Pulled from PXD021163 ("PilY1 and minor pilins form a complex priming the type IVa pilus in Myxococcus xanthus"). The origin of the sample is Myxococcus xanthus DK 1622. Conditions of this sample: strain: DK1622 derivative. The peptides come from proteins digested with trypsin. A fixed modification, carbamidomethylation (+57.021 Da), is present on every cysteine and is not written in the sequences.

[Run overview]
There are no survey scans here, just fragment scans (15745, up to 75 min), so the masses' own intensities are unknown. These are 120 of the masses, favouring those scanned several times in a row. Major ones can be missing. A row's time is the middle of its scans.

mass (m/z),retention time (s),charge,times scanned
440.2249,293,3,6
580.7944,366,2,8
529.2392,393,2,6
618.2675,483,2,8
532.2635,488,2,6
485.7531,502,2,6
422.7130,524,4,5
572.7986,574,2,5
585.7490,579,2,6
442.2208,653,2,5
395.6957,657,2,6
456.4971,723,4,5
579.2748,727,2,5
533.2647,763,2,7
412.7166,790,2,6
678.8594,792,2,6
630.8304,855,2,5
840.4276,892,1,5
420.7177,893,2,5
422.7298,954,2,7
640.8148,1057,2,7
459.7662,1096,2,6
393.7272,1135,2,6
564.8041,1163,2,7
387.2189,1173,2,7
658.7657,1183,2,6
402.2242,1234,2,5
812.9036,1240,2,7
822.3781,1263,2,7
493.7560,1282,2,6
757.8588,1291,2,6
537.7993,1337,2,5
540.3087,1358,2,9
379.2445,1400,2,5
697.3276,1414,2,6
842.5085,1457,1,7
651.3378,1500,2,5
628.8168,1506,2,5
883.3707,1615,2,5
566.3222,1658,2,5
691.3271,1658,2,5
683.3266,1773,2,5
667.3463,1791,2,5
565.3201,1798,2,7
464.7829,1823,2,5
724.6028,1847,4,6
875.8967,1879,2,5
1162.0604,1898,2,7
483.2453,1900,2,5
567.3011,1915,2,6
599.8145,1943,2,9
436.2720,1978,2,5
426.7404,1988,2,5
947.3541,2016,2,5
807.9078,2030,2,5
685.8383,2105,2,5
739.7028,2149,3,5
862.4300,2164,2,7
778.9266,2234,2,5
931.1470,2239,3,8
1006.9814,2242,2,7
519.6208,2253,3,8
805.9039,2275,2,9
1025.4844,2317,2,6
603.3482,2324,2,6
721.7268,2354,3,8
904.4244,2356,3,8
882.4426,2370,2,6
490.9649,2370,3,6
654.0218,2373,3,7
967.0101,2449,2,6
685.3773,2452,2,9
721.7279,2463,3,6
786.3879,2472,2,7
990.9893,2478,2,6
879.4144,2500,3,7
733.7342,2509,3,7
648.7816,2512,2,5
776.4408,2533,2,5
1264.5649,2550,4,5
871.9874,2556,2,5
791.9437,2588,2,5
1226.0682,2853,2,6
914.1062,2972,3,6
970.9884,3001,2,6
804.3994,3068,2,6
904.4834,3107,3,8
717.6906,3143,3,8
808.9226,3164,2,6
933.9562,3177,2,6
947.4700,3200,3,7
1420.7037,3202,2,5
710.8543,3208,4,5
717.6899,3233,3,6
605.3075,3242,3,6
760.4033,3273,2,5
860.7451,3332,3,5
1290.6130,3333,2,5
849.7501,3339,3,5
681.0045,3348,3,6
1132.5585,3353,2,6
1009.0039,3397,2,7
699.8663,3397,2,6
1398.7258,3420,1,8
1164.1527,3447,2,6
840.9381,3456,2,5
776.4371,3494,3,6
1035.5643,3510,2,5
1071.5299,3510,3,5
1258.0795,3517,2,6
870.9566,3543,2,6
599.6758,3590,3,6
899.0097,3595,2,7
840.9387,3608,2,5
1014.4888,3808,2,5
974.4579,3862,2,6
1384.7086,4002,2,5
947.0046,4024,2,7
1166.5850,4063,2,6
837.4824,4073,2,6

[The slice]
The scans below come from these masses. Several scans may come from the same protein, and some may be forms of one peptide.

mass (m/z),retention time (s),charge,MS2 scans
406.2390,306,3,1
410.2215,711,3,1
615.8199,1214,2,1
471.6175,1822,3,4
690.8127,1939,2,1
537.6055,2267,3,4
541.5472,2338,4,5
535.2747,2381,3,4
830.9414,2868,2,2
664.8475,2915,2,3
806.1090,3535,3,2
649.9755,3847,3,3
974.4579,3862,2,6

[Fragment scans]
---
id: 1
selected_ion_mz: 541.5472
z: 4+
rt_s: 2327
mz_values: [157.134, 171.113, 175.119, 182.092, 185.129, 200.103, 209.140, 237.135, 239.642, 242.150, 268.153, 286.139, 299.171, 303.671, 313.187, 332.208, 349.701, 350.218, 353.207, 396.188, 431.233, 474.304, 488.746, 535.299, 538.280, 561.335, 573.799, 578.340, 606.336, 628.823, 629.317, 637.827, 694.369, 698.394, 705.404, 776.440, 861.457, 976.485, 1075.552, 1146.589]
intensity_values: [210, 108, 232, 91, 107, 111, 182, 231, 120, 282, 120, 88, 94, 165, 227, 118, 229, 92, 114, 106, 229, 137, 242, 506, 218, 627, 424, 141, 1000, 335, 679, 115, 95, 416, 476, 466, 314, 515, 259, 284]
Proposed peptide: HVLQGAVALQAVDYHSSLVR
Match probability: 99%
Could also be: none
Fragment ions: 157.134 is internal-AL-CO, 171.113 is internal-AV, 175.119 is y1, 185.129 is internal-AL, 200.103 is internal-QA, 209.140 is a2, 237.135 is b2, 239.642 is b4²⁺, 242.150 is internal-LQ, 268.153 is b5²⁺, 286.139 is internal-AVD, 299.171 is internal-LQG, 303.671 is b6²⁺, 313.187 is internal-ALQ, 332.208 is b3-H2O, 349.701 is y6²⁺, 350.218 is b3, 353.207 is b7²⁺, 431.233 is y7²⁺, 474.304 is y4, 488.746 is y8²⁺, 535.299 is b5, 538.280 is y9²⁺, 561.335 is y5, 573.799 is y10²⁺, 578.340 is a6, 606.336 is b6, 628.823 is y11-H2O²⁺, 629.317 is y11-NH3²⁺, 637.827 is y11²⁺, 694.369 is y12²⁺, 698.394 is y6, 705.404 is b7, 776.440 is b8, 861.457 is y7, 976.485 is y8, 1075.552 is y9, 1146.589 is y10

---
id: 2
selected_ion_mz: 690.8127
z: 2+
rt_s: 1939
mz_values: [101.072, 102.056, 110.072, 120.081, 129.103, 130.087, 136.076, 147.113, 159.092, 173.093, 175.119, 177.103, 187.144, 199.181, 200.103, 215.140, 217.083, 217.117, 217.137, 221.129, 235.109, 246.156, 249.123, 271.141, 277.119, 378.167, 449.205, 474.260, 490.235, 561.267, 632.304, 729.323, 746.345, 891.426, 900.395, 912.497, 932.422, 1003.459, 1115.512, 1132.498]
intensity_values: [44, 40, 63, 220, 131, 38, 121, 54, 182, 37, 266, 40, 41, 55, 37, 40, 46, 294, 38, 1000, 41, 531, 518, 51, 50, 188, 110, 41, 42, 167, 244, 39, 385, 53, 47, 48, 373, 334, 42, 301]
Proposed peptide: TFEAWNAAEDAR
Match probability: 99%
Could also be: none
Fragment ions: 102.056 is immonium E, 120.081 is immonium F, 159.092 is immonium W, 175.119 is y1, 221.129 is a2, 246.156 is y2, 249.123 is b2, 277.119 is internal-FE, 378.167 is b3, 449.205 is b4, 490.235 is y4, 561.267 is y5, 632.304 is y6, 729.323 is y7-NH3, 746.345 is y7, 932.422 is y8, 1003.459 is y9, 1132.498 is y10

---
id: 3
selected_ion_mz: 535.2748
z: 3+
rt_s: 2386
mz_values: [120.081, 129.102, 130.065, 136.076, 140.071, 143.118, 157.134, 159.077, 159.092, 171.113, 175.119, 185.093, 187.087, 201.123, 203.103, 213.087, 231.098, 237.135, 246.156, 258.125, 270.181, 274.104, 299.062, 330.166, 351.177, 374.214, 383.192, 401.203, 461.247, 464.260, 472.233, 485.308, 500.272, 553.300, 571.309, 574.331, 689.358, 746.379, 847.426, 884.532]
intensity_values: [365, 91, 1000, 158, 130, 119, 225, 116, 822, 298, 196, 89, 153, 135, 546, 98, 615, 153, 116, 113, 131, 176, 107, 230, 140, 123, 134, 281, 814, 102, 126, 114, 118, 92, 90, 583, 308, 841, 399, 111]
Proposed peptide: TEVAVAWTGDISQAR
Match probability: 99%
Could also be: none
Fragment ions: 143.118 is internal-VA-CO, 159.077 is internal-TG, 159.092 is immonium W, 171.113 is internal-VA, 175.119 is y1, 201.123 is internal-IS, 203.103 is a2, 213.087 is b2-H2O, 231.098 is b2, 246.156 is y2, 258.125 is internal-AW, 270.181 is internal-VAV, 274.104 is internal-TGD, 330.166 is b3, 374.214 is y3, 383.192 is b4-H2O, 401.203 is b4, 461.247 is y4, 500.272 is b5, 553.300 is b6-H2O, 571.309 is b6, 574.331 is y5, 689.358 is y6, 746.379 is y7, 847.426 is y8

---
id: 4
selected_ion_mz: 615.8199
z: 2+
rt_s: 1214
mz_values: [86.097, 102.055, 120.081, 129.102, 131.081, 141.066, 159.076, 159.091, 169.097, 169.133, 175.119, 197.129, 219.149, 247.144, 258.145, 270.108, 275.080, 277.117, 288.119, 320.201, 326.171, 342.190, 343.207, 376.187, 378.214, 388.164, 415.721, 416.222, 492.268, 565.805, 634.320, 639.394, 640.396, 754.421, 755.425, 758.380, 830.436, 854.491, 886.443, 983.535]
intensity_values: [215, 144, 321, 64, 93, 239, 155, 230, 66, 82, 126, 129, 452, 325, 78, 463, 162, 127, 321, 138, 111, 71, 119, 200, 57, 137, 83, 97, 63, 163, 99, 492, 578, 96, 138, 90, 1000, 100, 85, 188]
Proposed peptide: GTEIPVTAEGTR
Match probability: 90%
Could also be: none
Fragment ions: 86.097 is immonium L/I, 102.055 is immonium E, 131.081 is a2, 141.066 is b2-H2O, 159.076 is b2, 175.119 is y1, 270.108 is b3-H2O, 288.119 is b3, 415.721 is y8²⁺, 634.320 is y6, 830.436 is y8

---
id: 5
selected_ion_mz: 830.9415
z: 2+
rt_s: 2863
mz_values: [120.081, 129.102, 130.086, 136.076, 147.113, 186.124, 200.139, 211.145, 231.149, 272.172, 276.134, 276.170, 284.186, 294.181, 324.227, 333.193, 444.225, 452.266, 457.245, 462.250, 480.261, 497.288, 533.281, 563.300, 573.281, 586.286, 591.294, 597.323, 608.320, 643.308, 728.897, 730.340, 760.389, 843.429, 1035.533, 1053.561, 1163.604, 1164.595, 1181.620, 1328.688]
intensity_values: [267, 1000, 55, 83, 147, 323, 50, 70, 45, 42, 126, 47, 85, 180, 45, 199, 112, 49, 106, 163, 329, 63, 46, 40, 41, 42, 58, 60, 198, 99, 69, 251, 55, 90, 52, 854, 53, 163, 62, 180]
Proposed peptide: FGKFQPLISGEYFK
Match probability: 99%
Could also be: none
Fragment ions: 120.081 is immonium F, 129.102 is y1-H2O, 130.086 is y1-NH3, 136.076 is immonium Y, 147.113 is y1, 186.124 is internal-GK, 211.145 is internal-PL, 276.134 is internal-FQ, 276.170 is y2-H2O, 294.181 is y2, 324.227 is internal-PLI, 333.193 is b3, 452.266 is a4, 457.245 is y3, 462.250 is b4-H2O, 480.261 is b4, 586.286 is y4, 591.294 is b5-NH3, 597.323 is internal-PLISGE, 608.320 is b5, 643.308 is y5, 728.897 is y12²⁺, 730.340 is y6, 843.429 is y7, 1053.561 is y9, 1163.604 is y10-H2O, 1164.595 is y10-NH3, 1181.620 is y10, 1328.688 is y11

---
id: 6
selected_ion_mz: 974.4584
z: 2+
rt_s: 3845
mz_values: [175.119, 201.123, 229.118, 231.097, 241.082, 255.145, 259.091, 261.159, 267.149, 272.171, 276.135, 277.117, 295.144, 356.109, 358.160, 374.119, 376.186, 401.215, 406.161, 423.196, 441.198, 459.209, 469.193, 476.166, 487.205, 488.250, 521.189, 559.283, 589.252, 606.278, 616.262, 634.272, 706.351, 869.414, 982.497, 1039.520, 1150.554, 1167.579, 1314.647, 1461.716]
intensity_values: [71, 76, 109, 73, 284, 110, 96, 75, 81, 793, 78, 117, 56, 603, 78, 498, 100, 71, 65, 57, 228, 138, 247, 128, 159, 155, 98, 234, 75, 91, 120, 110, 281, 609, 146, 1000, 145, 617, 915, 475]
Proposed peptide: EEDLFFQGIYFASEPR
Match probability: 99%
Could also be: none
Fragment ions: 175.119 is y1, 201.123 is internal-DL-CO, 229.118 is internal-DL, 231.097 is a2, 241.082 is b2-H2O, 255.145 is y2-NH3, 259.091 is b2, 261.159 is internal-LF, 267.149 is internal-FF-CO, 272.171 is y2, 276.135 is internal-FQ, 295.144 is internal-FF, 356.109 is b3-H2O, 358.160 is internal-EDL, 374.119 is b3, 376.186 is internal-DLF, 401.215 is y3, 459.209 is a4, 469.193 is b4-H2O, 487.205 is b4, 488.250 is y4, 559.283 is y5, 606.278 is a5, 616.262 is b5-H2O, 634.272 is b5, 706.351 is y6, 869.414 is y7, 982.497 is y8, 1039.520 is y9, 1150.554 is y10-NH3, 1167.579 is y10, 1314.647 is y11, 1461.716 is y12

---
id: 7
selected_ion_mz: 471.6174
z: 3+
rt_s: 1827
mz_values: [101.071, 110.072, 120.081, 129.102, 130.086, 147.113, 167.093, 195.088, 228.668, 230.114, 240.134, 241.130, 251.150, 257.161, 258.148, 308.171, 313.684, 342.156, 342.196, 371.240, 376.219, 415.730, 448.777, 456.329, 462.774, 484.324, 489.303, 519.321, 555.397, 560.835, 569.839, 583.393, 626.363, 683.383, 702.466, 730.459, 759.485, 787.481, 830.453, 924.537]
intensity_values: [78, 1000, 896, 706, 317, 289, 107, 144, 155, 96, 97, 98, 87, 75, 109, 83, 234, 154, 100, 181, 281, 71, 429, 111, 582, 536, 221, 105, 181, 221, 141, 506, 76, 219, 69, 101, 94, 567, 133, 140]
Proposed peptide: TRLLVFGHITQK
Match probability: 99%
Could also be: none
Fragment ions: 101.071 is immonium Q, 110.072 is immonium H, 120.081 is immonium F, 129.102 is y1-H2O, 130.086 is y1-NH3, 147.113 is y1, 167.093 is internal-GH-CO, 195.088 is internal-GH, 230.114 is internal-TQ, 241.130 is b2-NH3, 251.150 is internal-HI, 257.161 is y2-H2O, 258.148 is y2-NH3, 308.171 is internal-GHI, 313.684 is y5²⁺, 342.156 is internal-FGH, 342.196 is y6²⁺, 371.240 is b3, 376.219 is y3, 415.730 is y7²⁺, 456.329 is a4, 462.774 is b8²⁺, 484.324 is b4, 489.303 is y4, 519.321 is b9²⁺, 555.397 is a5, 560.835 is b10-H2O²⁺, 569.839 is b10²⁺, 583.393 is b5, 626.363 is y5, 683.383 is y6, 702.466 is a6, 730.459 is b6, 759.485 is a7, 787.481 is b7, 830.453 is y7, 924.537 is b8

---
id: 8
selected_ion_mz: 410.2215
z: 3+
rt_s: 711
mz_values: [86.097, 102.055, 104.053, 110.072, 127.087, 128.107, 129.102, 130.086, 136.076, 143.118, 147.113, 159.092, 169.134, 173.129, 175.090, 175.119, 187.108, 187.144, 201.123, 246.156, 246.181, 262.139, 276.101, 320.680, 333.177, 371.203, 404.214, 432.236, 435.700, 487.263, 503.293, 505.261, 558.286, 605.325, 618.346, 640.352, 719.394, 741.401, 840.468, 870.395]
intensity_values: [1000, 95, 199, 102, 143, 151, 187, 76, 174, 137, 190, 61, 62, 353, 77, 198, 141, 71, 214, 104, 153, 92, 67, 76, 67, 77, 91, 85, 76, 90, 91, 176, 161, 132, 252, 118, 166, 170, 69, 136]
Proposed peptide: LSGMVTHQTVR
Match probability: 99%
Could also be: none
Fragment ions: 86.097 is immonium L/I, 104.053 is immonium M, 110.072 is immonium H, 173.129 is a2, 175.119 is y1, 201.123 is b2, 276.101 is internal-SGM, 320.680 is y5²⁺, 371.203 is y6²⁺, 404.214 is parent-H2O³⁺, 503.293 is y4, 558.286 is y10²⁺, 640.352 is y5, 741.401 is y6, 840.468 is y7
Another precursor seems to contribute: VTLTAADK, 2+, precursor 409.73. Ions: 147.113 is y1, 262.139 is y2, 333.177 is y3, 505.261 is y5, 618.346 is y6, 719.394 is y7

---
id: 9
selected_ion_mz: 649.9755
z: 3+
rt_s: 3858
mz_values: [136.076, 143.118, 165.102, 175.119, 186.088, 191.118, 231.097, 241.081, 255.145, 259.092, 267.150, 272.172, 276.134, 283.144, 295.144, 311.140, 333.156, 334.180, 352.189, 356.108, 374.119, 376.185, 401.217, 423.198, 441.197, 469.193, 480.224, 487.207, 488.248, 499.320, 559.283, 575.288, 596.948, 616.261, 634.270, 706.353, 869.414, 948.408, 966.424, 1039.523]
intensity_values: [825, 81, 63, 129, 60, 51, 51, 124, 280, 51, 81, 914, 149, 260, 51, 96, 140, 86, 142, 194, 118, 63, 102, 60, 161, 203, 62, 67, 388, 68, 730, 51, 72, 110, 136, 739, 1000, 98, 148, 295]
The same neutral mass as scan 6, in a different charge state and at about the same time. Recurring here: scan 6's y1, y2, y3, y4, y5, y6, y7 and y9.
Proposed peptide: EEDLFFQGIYFASEPR
Match probability: 99%
Could also be: none
Fragment ions: 136.076 is immonium Y, 175.119 is y1, 186.088 is internal-QG, 231.097 is a2, 241.081 is b2-H2O, 255.145 is y2-NH3, 259.092 is b2, 267.150 is internal-FF-CO, 272.172 is y2, 276.134 is internal-FQ, 283.144 is internal-YF-CO, 295.144 is internal-FF, 311.140 is internal-YF, 333.156 is internal-FQG, 356.108 is b3-H2O, 374.119 is b3, 376.185 is internal-DLF, 401.217 is y3, 469.193 is b4-H2O, 480.224 is internal-FFQG, 487.207 is b4, 488.248 is y4, 559.283 is y5, 575.288 is y10-H2O²⁺, 616.261 is b5-H2O, 634.270 is b5, 706.353 is y6, 869.414 is y7, 948.408 is b8-H2O, 966.424 is b8, 1039.523 is y9

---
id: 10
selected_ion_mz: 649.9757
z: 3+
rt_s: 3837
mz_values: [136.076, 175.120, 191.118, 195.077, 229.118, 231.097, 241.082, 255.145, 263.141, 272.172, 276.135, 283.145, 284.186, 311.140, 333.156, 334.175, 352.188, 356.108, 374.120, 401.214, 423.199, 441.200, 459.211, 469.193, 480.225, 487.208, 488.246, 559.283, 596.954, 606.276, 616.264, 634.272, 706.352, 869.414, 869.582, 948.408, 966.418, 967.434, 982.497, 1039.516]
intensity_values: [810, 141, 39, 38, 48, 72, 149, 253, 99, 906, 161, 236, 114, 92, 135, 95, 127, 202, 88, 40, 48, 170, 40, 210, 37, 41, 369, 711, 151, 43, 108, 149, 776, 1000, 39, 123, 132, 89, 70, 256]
The same precursor as scan 9 and at about the same time. The peaks in common include that scan's y1, y2, y3, y4, y5, y6, y7 and y9.
Proposed peptide: EEDLFFQGIYFASEPR
Match probability: 99%
Could also be: none
Fragment ions: 136.076 is immonium Y, 175.120 is y1, 229.118 is internal-DL, 231.097 is a2, 241.082 is b2-H2O, 255.145 is y2-NH3, 272.172 is y2, 276.135 is internal-FQ, 283.145 is internal-YF-CO, 311.140 is internal-YF, 333.156 is internal-FQG, 334.175 is internal-GIY, 356.108 is b3-H2O, 374.120 is b3, 401.214 is y3, 423.199 is internal-FFQ, 459.211 is a4, 469.193 is b4-H2O, 480.225 is internal-FFQG, 487.208 is b4, 488.246 is y4, 559.283 is y5, 606.276 is a5, 616.264 is b5-H2O, 634.272 is b5, 706.352 is y6, 869.414 is y7, 948.408 is b8-H2O, 966.418 is b8, 982.497 is y8, 1039.516 is y9

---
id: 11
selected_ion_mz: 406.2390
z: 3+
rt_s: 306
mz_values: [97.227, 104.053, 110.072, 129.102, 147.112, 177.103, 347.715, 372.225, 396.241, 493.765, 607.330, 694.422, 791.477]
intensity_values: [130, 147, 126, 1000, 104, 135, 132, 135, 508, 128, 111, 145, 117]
Proposed peptide: EKPAPPPKPAGK
Match probability: 90%
Could also be: none
Fragment ions: 129.102 is y1-H2O, 147.112 is y1, 347.715 is y7²⁺, 372.225 is y4, 396.241 is y8²⁺, 694.422 is y7, 791.477 is y8

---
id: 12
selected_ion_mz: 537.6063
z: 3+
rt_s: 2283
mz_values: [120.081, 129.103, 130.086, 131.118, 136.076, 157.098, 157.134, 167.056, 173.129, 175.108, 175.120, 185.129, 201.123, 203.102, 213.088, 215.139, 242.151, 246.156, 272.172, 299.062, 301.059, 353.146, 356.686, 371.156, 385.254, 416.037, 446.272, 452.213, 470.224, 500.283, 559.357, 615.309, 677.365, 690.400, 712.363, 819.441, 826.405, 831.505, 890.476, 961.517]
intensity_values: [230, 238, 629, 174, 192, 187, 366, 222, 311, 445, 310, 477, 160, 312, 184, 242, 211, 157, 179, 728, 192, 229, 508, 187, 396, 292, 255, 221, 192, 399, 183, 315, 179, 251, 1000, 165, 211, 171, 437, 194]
Proposed peptide: TTPDGTVLNPDDLPR
Match probability: 99%
Could also be: none
Fragment ions: 175.108 is a2, 175.120 is y1, 203.102 is b2, 272.172 is y2, 356.686 is y6²⁺, 371.156 is internal-TPDG, 385.254 is y3, 470.224 is internal-PDGTV, 500.283 is y4, 615.309 is y5, 712.363 is y6, 826.405 is y7

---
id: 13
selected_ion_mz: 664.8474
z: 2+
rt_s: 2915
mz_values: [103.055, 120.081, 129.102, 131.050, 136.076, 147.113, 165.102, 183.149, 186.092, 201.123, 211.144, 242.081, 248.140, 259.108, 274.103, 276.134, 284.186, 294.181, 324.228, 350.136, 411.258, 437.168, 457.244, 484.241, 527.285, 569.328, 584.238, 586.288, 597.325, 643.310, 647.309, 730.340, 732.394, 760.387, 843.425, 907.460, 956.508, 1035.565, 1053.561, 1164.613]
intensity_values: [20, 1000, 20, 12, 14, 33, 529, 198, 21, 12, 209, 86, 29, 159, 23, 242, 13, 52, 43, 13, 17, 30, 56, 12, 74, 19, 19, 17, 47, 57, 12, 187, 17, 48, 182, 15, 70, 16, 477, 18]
Relative to scan 5, this peptide measures about 332.19 Da lighter. Recurring here: scan 5's y1, y2, y3, y4, y5, y6, y7 and y9. Shifted by that mass: scan 5's b5 to 276.134 (b2 here).
Proposed peptide: FQPLISGEYFK
Match probability: 99%
Could also be: none
Fragment ions: 120.081 is immonium F, 129.102 is y1-H2O, 136.076 is immonium Y, 147.113 is y1, 183.149 is internal-PL-CO, 201.123 is internal-IS, 211.144 is internal-PL, 248.140 is a2, 259.108 is b2-NH3, 274.103 is internal-SGE, 276.134 is b2, 294.181 is y2, 324.228 is internal-PLI, 350.136 is internal-GEY, 411.258 is internal-PLIS, 437.168 is internal-SGEY, 457.244 is y3, 527.285 is y9²⁺, 586.288 is y4, 597.325 is internal-PLISGE, 643.310 is y5, 730.340 is y6, 843.425 is y7, 956.508 is y8, 1053.561 is y9

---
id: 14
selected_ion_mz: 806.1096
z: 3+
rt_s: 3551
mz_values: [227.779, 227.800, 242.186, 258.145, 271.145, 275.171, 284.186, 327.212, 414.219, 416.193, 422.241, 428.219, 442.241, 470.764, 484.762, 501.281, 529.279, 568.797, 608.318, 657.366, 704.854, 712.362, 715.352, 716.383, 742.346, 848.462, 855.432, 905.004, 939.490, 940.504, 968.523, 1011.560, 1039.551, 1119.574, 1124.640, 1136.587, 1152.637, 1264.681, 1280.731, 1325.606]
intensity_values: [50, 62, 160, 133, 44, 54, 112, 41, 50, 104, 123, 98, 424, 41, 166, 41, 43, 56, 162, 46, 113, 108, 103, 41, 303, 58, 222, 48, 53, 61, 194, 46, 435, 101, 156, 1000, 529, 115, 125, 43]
Proposed peptide: ARVDGQDLLALKPGFNIWFQK
Match probability: 99%
Could also be: none
Fragment ions: 242.186 is internal-LK, 258.145 is y2-NH3, 275.171 is y2, 327.212 is b3, 416.193 is internal-PGFN, 422.241 is y3, 428.219 is b8²⁺, 442.241 is b4, 484.762 is b9²⁺, 529.279 is internal-PGFNI, 568.797 is y9²⁺, 608.318 is y4, 715.352 is internal-PGFNIW, 742.346 is b7, 848.462 is b16²⁺, 855.432 is b8, 905.004 is b17²⁺, 968.523 is b9, 1011.560 is a10, 1039.551 is b10, 1124.640 is a11, 1136.587 is y9, 1152.637 is b11, 1264.681 is y10, 1280.731 is b12

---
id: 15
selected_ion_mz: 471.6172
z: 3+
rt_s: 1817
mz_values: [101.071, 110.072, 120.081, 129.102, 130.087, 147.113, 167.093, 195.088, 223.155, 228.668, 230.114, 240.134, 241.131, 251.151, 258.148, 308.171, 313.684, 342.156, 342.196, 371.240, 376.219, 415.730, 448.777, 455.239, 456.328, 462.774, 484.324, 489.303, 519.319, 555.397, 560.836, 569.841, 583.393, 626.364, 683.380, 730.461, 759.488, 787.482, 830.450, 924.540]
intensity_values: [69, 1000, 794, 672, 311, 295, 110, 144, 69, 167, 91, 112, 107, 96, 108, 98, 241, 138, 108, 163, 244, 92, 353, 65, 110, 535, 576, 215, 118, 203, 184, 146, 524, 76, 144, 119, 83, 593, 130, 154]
The same precursor as scan 7 and at about the same time. The peaks in common include scan 7's y3, y4, y5, y5²⁺, y6, y6²⁺, y7 and y7²⁺.
Proposed peptide: TRLLVFGHITQK
Match probability: 99%
Could also be: none
Fragment ions: 101.071 is immonium Q, 110.072 is immonium H, 120.081 is immonium F, 129.102 is y1-H2O, 130.087 is y1-NH3, 147.113 is y1, 167.093 is internal-GH-CO, 195.088 is internal-GH, 223.155 is internal-HI-CO, 230.114 is internal-TQ, 241.131 is b2-NH3, 251.151 is internal-HI, 258.148 is y2-NH3, 308.171 is internal-GHI, 313.684 is y5²⁺, 342.156 is internal-FGH, 342.196 is y6²⁺, 371.240 is b3, 376.219 is y3, 415.730 is y7²⁺, 455.239 is internal-FGHI, 456.328 is a4, 462.774 is b8²⁺, 484.324 is b4, 489.303 is y4, 519.319 is b9²⁺, 555.397 is a5, 560.836 is b10-H2O²⁺, 569.841 is b10²⁺, 583.393 is b5, 626.364 is y5, 683.380 is y6, 730.461 is b6, 759.488 is a7, 787.482 is b7, 830.450 is y7, 924.540 is b8

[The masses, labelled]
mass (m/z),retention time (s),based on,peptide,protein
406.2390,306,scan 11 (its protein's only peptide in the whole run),EKPAPPPKPAGK,Lipoprotein (Q1D5W9) (rests on one peptide)
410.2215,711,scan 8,LSGMVTHQTVR,Outer membrane protein beta-barrel domain-containing protein (Q1D669)
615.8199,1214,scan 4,GTEIPVTAEGTR,Outer membrane protein beta-barrel domain-containing protein (Q1D669)
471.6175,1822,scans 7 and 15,TRLLVFGHITQK,Porin (Q1D031)
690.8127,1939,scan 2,TFEAWNAAEDAR,Tim44-like domain-containing protein (Q1D5Y5)
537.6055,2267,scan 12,TTPDGTVLNPDDLPR,Porin (Q1D031)
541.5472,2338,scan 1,HVLQGAVALQAVDYHSSLVR,Porin (Q1D031)
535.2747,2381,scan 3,TEVAVAWTGDISQAR,Porin (Q1D031)
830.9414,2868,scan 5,FGKFQPLISGEYFK,Porin (Q1D031)
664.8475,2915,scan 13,FQPLISGEYFK,Porin (Q1D031)
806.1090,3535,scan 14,ARVDGQDLLALKPGFNIWFQK,Porin (Q1D031)
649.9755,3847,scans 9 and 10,EEDLFFQGIYFASEPR,Porin (Q1D031)
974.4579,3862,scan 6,EEDLFFQGIYFASEPR,Porin (Q1D031)

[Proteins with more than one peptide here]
- Scans 1, 3, 5, 6, 7, 9, 10, 12, 13, 14 and 15: 8 peptides of Porin (MXAN_5855, Q1D031). These scans cover residues 85-96, 147-166, 203-217, 230-245, 317-351 and 358-372 of its 385 residues.
- Scans 4 and 8: 2 peptides of Outer membrane protein beta-barrel domain-containing protein (MXAN_3667, Q1D669). These scans cover residues 165-187 of its 265 residues.